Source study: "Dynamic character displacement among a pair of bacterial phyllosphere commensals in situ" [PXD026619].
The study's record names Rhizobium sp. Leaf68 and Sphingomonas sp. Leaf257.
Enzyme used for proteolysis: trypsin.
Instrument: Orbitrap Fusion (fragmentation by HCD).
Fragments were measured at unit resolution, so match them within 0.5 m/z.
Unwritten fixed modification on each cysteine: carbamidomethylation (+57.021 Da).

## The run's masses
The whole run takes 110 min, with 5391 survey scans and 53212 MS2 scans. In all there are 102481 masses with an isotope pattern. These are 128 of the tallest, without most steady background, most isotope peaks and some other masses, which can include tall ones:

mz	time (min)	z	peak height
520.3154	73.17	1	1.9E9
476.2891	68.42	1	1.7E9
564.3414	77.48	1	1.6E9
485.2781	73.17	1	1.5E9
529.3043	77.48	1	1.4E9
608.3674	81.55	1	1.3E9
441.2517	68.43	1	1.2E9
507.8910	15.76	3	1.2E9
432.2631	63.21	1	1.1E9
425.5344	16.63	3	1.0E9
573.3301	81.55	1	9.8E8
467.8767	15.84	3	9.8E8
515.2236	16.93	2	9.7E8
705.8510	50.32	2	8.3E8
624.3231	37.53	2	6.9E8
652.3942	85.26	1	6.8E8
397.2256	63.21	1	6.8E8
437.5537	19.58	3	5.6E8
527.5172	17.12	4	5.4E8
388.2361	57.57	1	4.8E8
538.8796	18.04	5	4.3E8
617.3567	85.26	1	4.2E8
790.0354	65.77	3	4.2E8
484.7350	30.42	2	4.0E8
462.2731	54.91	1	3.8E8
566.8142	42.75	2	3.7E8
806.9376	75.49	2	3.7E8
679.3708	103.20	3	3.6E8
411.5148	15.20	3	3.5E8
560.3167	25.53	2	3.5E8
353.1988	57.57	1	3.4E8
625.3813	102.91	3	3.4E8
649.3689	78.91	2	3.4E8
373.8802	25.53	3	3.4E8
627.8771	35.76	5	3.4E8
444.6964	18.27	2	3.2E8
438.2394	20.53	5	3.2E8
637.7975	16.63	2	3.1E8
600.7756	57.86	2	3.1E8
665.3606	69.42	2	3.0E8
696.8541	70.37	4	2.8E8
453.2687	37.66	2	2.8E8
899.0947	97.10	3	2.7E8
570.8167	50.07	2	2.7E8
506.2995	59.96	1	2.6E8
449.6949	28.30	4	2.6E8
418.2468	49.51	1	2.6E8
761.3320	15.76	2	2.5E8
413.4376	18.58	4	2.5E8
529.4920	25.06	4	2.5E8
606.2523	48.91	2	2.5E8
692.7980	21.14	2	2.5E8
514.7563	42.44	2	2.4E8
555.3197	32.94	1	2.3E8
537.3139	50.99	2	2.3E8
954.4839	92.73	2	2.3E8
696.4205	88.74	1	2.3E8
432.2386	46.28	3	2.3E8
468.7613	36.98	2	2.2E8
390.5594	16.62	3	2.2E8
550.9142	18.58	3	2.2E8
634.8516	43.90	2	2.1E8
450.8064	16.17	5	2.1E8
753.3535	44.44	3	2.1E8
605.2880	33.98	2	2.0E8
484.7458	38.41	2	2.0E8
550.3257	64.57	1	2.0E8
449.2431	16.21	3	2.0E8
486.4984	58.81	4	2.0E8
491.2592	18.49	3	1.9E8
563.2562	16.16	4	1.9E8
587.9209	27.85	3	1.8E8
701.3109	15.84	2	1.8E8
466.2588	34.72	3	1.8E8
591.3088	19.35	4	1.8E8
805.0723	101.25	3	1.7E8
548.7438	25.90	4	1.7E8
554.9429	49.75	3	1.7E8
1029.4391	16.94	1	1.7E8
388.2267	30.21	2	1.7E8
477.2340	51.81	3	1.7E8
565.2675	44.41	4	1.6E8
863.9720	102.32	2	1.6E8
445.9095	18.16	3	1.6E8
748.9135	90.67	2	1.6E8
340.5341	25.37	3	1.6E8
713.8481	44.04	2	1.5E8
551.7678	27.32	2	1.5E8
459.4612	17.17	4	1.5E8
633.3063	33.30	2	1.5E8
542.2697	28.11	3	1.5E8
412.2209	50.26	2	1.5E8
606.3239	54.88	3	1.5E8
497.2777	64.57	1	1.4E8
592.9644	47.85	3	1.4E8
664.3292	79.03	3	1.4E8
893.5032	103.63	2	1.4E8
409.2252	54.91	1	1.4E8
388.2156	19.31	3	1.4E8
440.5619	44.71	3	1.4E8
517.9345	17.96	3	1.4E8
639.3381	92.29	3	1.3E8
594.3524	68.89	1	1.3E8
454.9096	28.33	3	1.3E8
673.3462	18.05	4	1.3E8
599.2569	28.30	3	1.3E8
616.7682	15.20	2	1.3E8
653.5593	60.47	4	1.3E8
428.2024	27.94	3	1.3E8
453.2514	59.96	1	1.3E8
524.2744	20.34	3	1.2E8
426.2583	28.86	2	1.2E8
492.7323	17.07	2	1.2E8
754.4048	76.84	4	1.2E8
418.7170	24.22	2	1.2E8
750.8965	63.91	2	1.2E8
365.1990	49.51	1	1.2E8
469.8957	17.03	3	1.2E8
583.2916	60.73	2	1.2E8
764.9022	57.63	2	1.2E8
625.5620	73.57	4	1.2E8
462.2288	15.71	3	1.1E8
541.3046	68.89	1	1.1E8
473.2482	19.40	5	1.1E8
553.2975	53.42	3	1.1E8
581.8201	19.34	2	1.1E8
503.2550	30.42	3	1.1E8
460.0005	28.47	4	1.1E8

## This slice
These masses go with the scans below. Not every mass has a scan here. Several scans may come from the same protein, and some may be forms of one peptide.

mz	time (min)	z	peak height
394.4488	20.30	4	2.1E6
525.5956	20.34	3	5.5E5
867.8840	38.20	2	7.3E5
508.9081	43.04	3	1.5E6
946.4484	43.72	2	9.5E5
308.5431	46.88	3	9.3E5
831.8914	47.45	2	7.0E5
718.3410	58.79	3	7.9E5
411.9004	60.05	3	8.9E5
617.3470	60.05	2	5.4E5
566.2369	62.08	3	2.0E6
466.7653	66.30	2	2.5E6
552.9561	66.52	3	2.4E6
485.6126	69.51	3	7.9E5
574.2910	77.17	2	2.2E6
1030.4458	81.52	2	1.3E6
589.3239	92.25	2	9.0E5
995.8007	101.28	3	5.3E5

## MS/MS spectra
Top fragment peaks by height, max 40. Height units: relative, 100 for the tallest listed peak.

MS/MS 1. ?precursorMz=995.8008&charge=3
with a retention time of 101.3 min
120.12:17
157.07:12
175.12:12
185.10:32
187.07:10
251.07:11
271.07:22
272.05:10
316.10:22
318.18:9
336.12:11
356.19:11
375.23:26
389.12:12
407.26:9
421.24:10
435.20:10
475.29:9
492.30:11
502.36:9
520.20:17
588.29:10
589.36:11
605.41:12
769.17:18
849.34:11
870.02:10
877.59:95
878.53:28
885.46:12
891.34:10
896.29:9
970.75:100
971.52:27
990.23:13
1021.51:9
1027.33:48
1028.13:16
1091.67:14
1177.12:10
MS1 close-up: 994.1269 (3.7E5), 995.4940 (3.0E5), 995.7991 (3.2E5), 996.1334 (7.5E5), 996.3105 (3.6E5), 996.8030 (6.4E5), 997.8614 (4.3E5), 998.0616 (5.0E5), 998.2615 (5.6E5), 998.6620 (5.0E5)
Best match: LAMFGIGNELWGCGGNMRPEYAADVTR (prob. 99%)
Peak assignments: 120.12 [immonium F], 157.07 [a2 or y1-H2O], 175.12 [y1], 185.10 [b2], 316.10 [b3], 375.23 [y3], 435.20 [a4], 520.20 [b5], 589.36 [y10²⁺], 769.17 [y14²⁺], 849.34 [y15²⁺], 877.59 [y16²⁺], 970.75 [y17²⁺], 1021.51 [y9], 1027.33 [y18²⁺], 1091.67 [y19²⁺], 1177.12 [y21²⁺]

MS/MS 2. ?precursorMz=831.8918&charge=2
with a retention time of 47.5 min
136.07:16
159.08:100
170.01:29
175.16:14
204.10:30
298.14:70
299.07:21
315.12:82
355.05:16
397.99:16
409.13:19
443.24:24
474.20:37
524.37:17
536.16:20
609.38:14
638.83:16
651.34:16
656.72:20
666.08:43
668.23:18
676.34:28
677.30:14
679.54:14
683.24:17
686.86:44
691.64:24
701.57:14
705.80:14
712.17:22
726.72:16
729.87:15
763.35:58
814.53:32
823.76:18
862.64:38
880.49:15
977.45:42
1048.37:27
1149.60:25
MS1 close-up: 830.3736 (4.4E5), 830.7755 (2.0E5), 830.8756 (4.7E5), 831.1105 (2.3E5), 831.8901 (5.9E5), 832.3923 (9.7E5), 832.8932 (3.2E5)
Best match: WQQATADVSSDLGER (prob. 99%)
Peak assignments: 175.16 [y1], 298.14 [b2-NH3], 315.12 [b2], 443.24 [b3], 474.20 [y4], 668.23 [b6-H2O], 676.34 [y6], 677.30 [y6+i], 729.87 [y14-H2O²⁺], 763.35 [y7], 862.64 [y8], 977.45 [y9], 1048.37 [y10], 1149.60 [y11]

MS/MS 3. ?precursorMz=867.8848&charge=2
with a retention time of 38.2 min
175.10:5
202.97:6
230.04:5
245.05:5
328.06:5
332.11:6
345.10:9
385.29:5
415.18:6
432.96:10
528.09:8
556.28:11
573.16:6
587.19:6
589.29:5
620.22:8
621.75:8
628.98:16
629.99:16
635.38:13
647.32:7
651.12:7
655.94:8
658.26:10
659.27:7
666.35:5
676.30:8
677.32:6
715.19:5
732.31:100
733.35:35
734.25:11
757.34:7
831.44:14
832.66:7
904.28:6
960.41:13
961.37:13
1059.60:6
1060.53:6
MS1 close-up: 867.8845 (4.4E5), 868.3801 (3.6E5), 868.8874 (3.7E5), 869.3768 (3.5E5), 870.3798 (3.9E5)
Best match: SDETQDVEVPGNGTMR (prob. 99%)
Peak assignments: 202.97 [b2], 332.11 [b3], 415.18 [b4-H2O], 432.96 [b4], 635.38 [y6], 658.26 [b6-H2O], 676.30 [b6], 732.31 [y7], 733.35 [y7+i], 757.34 [b7-H2O], 831.44 [y8], 904.28 [b8], 960.41 [y9], 1059.60 [y10]

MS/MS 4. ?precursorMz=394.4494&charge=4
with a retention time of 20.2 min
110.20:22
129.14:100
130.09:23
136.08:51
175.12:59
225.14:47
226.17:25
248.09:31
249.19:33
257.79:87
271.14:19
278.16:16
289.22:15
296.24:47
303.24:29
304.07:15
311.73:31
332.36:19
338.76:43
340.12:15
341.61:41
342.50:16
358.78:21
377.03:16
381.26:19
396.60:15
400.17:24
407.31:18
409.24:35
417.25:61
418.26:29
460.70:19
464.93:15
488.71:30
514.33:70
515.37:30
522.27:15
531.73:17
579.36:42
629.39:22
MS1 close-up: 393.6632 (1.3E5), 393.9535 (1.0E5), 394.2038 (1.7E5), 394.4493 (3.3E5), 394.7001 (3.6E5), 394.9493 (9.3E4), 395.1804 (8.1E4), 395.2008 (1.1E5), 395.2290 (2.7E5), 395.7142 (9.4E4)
Best match: HSAIMDKYDPNKR (prob. 99%)
Peak assignments: 136.08 [immonium Y], 175.12 [y1], 225.14 [b2], 257.79 [y4²⁺], 278.16 [b3-H2O], 296.24 [b3], 303.24 [y2], 396.60 [y6²⁺], 409.24 [b4], 417.25 [y3], 460.70 [y7²⁺], 464.93 [b8-H2O²⁺], 514.33 [y4], 515.37 [y4+i], 522.27 [b5-H2O or b9-H2O²⁺], 531.73 [b9²⁺], 629.39 [y5]

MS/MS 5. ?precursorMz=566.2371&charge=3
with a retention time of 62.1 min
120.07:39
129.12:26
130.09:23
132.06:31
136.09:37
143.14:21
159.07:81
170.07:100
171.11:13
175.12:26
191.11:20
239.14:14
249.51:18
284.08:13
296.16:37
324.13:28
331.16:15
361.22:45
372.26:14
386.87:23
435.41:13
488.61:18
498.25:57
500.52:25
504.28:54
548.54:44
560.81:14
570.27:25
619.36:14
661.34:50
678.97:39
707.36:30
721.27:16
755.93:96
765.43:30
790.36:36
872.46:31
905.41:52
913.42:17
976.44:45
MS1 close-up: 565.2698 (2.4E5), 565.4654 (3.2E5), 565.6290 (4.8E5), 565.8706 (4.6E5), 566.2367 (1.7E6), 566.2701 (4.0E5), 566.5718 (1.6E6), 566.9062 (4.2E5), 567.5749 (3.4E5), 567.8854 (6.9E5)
Best match: WPGGCYADEYHWR (prob. 99%)
Peak assignments: 136.09 [immonium Y], 159.07 [immonium W], 175.12 [y1], 284.08 [b2], 324.13 [b3-NH3], 331.16 [y4²⁺], 361.22 [y2], 488.61 [y7²⁺], 498.25 [y3], 504.28 [y12³⁺], 570.27 [y8²⁺], 661.34 [y4], 678.97 [y10²⁺], 707.36 [y11²⁺], 721.27 [b6], 755.93 [y12²⁺], 790.36 [y5], 905.41 [y6], 976.44 [y7]

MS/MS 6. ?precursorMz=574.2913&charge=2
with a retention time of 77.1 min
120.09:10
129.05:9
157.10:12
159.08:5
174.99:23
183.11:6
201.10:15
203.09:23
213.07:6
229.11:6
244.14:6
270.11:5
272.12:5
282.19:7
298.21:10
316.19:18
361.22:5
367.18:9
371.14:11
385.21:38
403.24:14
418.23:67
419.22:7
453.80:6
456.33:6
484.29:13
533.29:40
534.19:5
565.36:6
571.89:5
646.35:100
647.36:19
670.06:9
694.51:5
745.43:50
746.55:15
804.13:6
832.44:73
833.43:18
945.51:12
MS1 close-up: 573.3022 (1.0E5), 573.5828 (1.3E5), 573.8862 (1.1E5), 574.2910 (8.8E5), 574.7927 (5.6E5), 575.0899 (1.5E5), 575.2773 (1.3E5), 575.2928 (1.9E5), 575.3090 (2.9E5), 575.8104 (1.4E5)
Best match: MAIVTDENVR (prob. 30%); MAPFAQVPMR (prob. 20%)
The evidence is split between these peptides.
Peak assignments (top candidate): 157.10 [y1-H2O], 174.99 [y1 or a2], 203.09 [b2], 298.21 [b3-H2O], 316.19 [b3], 367.18 [y6²⁺], 371.14 [y3-NH3], 565.36 [prec-H2O²⁺], 832.44 [y7], 833.43 [y7+i], 945.51 [y8]

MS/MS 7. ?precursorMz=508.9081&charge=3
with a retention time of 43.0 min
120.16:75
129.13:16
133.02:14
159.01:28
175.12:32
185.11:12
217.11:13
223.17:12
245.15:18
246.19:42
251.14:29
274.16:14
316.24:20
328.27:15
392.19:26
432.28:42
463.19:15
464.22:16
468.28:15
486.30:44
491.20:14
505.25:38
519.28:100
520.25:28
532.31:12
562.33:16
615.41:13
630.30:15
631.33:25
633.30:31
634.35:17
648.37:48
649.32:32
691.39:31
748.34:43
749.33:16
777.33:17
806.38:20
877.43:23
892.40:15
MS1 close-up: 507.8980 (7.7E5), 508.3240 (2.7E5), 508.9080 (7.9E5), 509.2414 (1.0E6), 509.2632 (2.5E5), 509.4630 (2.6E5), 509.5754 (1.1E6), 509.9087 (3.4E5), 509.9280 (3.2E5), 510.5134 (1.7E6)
Best match: KGAATGFDEESWAR (prob. 99%)
Peak assignments: 120.16 [immonium F], 129.13 [b3²⁺], 159.01 [immonium W], 175.12 [y1], 246.19 [y2], 328.27 [b4], 432.28 [y3], 468.28 [b6-H2O], 486.30 [b6], 519.28 [y4], 630.30 [y5-H2O], 631.33 [y5-NH3 or b12-H2O²⁺], 633.30 [b7], 648.37 [y5], 748.34 [b8], 749.33 [b8+i], 777.33 [y6], 877.43 [b9], 892.40 [y7]

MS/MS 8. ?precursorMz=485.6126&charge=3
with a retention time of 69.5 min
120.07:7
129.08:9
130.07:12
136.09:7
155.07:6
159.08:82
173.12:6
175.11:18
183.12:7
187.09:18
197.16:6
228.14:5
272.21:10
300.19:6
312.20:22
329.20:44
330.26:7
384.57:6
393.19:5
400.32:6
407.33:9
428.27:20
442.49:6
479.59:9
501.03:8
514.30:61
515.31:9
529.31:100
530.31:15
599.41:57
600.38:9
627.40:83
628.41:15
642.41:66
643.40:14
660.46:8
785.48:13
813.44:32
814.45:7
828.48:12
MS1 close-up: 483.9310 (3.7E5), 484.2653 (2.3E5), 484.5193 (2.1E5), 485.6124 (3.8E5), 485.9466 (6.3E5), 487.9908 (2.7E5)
Best match: RGSVNIWITVPGR (prob. 99%)
Peak assignments: 129.08 [a1], 159.08 [immonium W], 175.11 [y1], 197.16 [b2-NH3], 312.20 [y3-NH3], 329.20 [y3], 400.32 [b4], 407.33 [b7²⁺], 428.27 [y4], 479.59 [prec-H2O³⁺], 514.30 [b5 or b9²⁺], 529.31 [y5], 530.31 [y5+i], 627.40 [b6], 628.41 [b6+i], 642.41 [y6], 643.40 [y6+i], 813.44 [b7], 814.45 [b7+i], 828.48 [y7]

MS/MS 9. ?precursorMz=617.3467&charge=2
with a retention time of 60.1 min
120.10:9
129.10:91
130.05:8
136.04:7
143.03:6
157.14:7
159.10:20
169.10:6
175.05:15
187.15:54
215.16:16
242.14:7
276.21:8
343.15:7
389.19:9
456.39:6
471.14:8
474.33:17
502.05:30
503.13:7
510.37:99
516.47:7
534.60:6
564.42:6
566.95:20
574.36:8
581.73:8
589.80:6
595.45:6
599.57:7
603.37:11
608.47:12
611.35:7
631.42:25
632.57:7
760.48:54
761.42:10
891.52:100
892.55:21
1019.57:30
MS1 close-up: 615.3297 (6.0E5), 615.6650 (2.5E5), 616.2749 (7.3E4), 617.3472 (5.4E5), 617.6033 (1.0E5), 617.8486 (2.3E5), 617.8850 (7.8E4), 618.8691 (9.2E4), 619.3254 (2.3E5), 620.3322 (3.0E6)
Best match: TLKMEELLTR (prob. 99%)
Peak assignments: 157.14 [y1-H2O], 175.05 [y1], 187.15 [a2], 215.16 [b2], 276.21 [y2], 343.15 [b3], 389.19 [y3], 456.39 [b4-H2O], 474.33 [b4], 510.37 [y8²⁺], 566.95 [y9²⁺], 603.37 [b5], 608.47 [prec-H2O²⁺], 631.42 [y5], 632.57 [y5+i], 760.48 [y6], 761.42 [y6+i], 891.52 [y7], 892.55 [y7+i], 1019.57 [y8]

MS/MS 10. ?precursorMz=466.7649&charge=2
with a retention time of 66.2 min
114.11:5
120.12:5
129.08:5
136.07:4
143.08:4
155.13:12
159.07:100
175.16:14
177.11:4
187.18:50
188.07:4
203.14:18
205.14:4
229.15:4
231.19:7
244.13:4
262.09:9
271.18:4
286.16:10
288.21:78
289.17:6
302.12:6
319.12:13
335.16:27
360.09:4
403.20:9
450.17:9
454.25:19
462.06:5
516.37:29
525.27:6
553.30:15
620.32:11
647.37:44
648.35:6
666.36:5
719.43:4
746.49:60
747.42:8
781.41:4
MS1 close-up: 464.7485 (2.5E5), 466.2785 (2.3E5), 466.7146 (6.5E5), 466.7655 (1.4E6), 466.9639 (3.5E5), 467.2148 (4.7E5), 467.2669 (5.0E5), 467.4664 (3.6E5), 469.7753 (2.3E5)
Best match: SVVMLDLR (prob. 99%)
Peak assignments: 159.07 [a2], 175.16 [y1], 187.18 [b2], 271.18 [y2-NH3], 286.16 [b3], 288.21 [y2], 403.20 [y3], 516.37 [y4], 647.37 [y5], 648.35 [y5+i], 746.49 [y6], 747.42 [y6+i]

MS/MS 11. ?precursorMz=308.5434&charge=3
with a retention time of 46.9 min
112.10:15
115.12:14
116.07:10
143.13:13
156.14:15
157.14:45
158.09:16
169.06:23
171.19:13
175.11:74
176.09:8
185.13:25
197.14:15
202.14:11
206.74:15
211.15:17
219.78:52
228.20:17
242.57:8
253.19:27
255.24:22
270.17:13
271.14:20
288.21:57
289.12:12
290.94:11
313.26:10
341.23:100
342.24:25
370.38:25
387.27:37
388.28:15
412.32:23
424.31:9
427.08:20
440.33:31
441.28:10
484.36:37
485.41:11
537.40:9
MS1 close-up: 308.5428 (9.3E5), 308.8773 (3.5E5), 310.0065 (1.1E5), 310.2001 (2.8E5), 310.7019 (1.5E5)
Best match: AIRVPVIR (prob. 99%)
Peak assignments: 157.14 [a2 or y1-H2O], 171.19 [b3²⁺], 175.11 [y1], 185.13 [b2], 270.17 [y2-H2O], 271.14 [y2-NH3], 288.21 [y2], 313.26 [a3], 341.23 [b3], 370.38 [y6²⁺], 387.27 [y3], 427.08 [y7²⁺], 440.33 [b4], 441.28 [b4+i], 484.36 [y4], 485.41 [y4+i], 537.40 [b5]

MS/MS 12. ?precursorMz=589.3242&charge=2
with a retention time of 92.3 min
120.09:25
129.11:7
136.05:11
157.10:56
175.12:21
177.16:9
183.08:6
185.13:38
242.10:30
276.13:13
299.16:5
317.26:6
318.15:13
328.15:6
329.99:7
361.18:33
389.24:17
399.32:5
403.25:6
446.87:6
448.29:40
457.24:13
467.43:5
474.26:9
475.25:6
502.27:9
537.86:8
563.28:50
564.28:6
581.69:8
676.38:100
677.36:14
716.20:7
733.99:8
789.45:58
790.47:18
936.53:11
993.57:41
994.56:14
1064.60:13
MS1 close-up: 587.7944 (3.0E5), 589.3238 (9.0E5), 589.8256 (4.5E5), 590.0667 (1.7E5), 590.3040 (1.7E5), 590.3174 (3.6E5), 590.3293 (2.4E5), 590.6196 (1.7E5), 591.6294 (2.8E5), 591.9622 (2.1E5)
Best match: LAGFLLDMAAR (prob. 99%)
Peak assignments: 120.09 [immonium F], 157.10 [a2 or y1-H2O], 175.12 [y1], 185.13 [b2], 242.10 [b3], 299.16 [y3-H2O], 317.26 [y3], 361.18 [a4], 389.24 [b4], 448.29 [y4], 502.27 [b5], 563.28 [y5], 564.28 [y5+i], 676.38 [y6], 677.36 [y6+i], 789.45 [y7], 790.47 [y7+i], 936.53 [y8], 993.57 [y9], 994.56 [y9+i], 1064.60 [y10]

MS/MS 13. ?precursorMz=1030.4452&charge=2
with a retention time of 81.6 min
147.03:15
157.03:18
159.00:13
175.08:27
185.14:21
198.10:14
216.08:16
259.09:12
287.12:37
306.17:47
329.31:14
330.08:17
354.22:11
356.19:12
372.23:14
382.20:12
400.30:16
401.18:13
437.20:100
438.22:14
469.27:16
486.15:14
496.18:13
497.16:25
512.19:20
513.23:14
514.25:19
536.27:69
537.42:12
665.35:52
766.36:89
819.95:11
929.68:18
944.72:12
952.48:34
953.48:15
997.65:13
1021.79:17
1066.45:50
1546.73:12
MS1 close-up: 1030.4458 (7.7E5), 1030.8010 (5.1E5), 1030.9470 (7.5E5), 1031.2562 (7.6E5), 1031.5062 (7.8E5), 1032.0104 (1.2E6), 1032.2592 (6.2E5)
Best match: IASGANSDDYNWTEVMMR (prob. 99%)
Peak assignments: 157.03 [y1-H2O or a2], 159.00 [immonium W], 175.08 [y1], 185.14 [b2], 306.17 [y2], 329.31 [b4], 372.23 [a5], 382.20 [b5-H2O], 400.30 [b5], 437.20 [y3], 438.22 [y3+i], 496.18 [b6-H2O], 497.16 [b6-NH3], 514.25 [b6], 536.27 [y4], 537.42 [y4+i], 665.35 [y5], 766.36 [y6], 952.48 [y7], 953.48 [y7+i], 1066.45 [y8], 1546.73 [y12]

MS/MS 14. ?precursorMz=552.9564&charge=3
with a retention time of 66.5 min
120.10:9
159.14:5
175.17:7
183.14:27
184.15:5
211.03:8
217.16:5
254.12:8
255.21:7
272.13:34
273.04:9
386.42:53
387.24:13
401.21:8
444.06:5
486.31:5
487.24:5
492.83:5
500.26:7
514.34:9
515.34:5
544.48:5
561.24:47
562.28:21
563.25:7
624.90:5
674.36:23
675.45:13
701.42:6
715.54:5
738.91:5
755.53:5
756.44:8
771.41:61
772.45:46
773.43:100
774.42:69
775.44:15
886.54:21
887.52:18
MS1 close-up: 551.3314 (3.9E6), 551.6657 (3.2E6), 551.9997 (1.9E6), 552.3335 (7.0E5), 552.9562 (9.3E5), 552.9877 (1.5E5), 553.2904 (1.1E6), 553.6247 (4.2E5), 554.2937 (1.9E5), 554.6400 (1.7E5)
Best match: RPFIGSDLPICEPR (prob. 99%)
Peak assignments: 120.10 [immonium F], 175.17 [y1], 272.13 [y2], 386.42 [y6²⁺], 444.06 [b8²⁺], 486.31 [a4], 500.26 [y8²⁺], 514.34 [b4], 561.24 [y4], 562.28 [y4+i], 674.36 [y5], 675.45 [y5+i], 756.44 [b7-NH3], 771.41 [y6], 773.43 [b7], 886.54 [b8]

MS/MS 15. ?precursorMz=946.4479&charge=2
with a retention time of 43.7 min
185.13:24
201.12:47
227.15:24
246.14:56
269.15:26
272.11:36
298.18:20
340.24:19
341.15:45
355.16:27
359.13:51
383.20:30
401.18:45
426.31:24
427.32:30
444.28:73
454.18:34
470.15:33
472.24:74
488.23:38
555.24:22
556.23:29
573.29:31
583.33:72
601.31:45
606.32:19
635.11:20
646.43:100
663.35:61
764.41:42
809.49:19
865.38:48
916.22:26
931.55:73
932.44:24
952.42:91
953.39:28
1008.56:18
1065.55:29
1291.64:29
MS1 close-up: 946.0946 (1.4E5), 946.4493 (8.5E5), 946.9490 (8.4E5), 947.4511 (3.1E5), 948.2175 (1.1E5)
Best match: AETGIEPELSTTGGTSDAR (prob. 99%)
Peak assignments: 201.12 [b2], 246.14 [y2], 341.15 [b4-H2O], 359.13 [b4], 444.28 [a5], 454.18 [b5-H2O], 472.24 [b5], 573.29 [a6], 583.33 [b6-H2O], 601.31 [b6], 606.32 [y6], 646.43 [y13²⁺], 663.35 [y7], 764.41 [y8], 809.49 [b8-H2O], 865.38 [y9], 952.42 [y10], 953.39 [y10+i], 1065.55 [y11], 1291.64 [y13]

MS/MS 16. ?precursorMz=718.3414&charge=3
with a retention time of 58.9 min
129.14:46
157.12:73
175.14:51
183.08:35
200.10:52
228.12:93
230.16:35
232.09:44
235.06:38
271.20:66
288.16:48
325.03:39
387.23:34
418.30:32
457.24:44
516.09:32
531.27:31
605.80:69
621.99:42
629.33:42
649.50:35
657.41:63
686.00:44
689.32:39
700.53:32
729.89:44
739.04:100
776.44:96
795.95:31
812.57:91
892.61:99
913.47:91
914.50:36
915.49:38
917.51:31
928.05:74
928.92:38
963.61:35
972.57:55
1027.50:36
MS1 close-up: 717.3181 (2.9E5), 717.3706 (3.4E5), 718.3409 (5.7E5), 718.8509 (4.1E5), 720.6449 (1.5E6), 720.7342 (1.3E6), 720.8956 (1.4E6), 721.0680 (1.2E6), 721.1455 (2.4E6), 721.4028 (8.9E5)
Best match: VGAAACFYATDIHSGTLGEGR (prob. 99%)
Peak assignments: 129.14 [a2], 157.12 [b2], 175.14 [y1], 200.10 [a3], 228.12 [b3], 232.09 [y2], 418.30 [y4], 531.27 [y5], 621.99 [y12²⁺], 657.41 [y13²⁺], 689.32 [y7], 739.04 [y14²⁺], 776.44 [y8], 812.57 [y15²⁺], 892.61 [y16²⁺], 913.47 [y9], 914.50 [y9+i], 928.05 [y17²⁺], 963.61 [y18²⁺], 1027.50 [y20²⁺]

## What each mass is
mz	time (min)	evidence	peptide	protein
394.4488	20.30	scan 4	HSAIMDKYDPNKR	non-reducing end alpha-L-arabinofuranosidase (A0ABU5LRB7)
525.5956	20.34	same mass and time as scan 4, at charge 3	HSAIMDKYDPNKR	non-reducing end alpha-L-arabinofuranosidase (A0ABU5LRB7)
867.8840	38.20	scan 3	SDETQDVEVPGNGTMR	Dienelactone hydrolase family protein (A0A7Y7US48)
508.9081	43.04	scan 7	KGAATGFDEESWAR	non-reducing end alpha-L-arabinofuranosidase (A0ABU5LRB7)
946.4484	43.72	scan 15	AETGIEPELSTTGGTSDAR	dapE
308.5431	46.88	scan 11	AIRVPVIR	non-reducing end alpha-L-arabinofuranosidase (A0ABU5LRB7)
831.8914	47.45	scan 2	WQQATADVSSDLGER	Acid phosphatase (A0A147HYK7)
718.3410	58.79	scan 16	VGAAACFYATDIHSGTLGEGR	Dienelactone hydrolase family protein (A0A7Y7US48)
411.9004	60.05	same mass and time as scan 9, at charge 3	TLKMEELLTR	a variant or close relative of non-reducing end alpha-L-arabinofuranosidase (A0ABU5LRB7)
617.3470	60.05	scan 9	TLKMEELLTR	a variant or close relative of non-reducing end alpha-L-arabinofuranosidase (A0ABU5LRB7)
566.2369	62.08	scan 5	WPGGCYADEYHWR	non-reducing end alpha-L-arabinofuranosidase (A0ABU5LRB7)
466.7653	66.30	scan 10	SVVMLDLR	non-reducing end alpha-L-arabinofuranosidase (A0ABU5LRB7)
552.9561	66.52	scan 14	RPFIGSDLPICEPR	Acid phosphatase (A0A147HYK7)
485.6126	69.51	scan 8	RGSVNIWITVPGR	dapE
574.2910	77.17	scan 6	MAIVTDENVR (only a guess)	-
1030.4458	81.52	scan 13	IASGANSDDYNWTEVMMR	a variant or close relative of non-reducing end alpha-L-arabinofuranosidase (A0ABU5LRB7)
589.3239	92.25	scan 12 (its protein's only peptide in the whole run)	LAGFLLDMAAR	Crp/Fnr family transcriptional regulator (A0A147IA46) (rests on one peptide)
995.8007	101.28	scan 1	LAMFGIGNELWGCGGNMRPEYAADVTR	a variant or close relative of non-reducing end alpha-L-arabinofuranosidase (A0ABU5LRB7)

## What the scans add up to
- Scans 1, 4, 5, 7, 9, 10, 11 and 13: 8 peptides of non-reducing end alpha-L-arabinofuranosidase (N4G62_10715, A0ABU5LRB7, Sphingomonas sanguinis) or of its close relatives.
- Scans 2 and 14: 2 peptides of Acid phosphatase (NS319_08755, A0A147HYK7, Sphingomonas sanguinis). These scans cover residues 75-89 and 132-145 of its 246 residues.
- Scans 3 and 16: 2 peptides of Dienelactone hydrolase family protein (HKX05_10100, A0A7Y7US48, Sphingomonas sanguinis). These scans cover residues 5-20 and 142-162 of its 247 residues.
- Scans 8 and 15: 2 peptides of Succinyl-diaminopimelate desuccinylase (dapE, A0A7Y7UQL2, Sphingomonas sanguinis). These scans cover residues 175-187 and 307-325 of its 371 residues.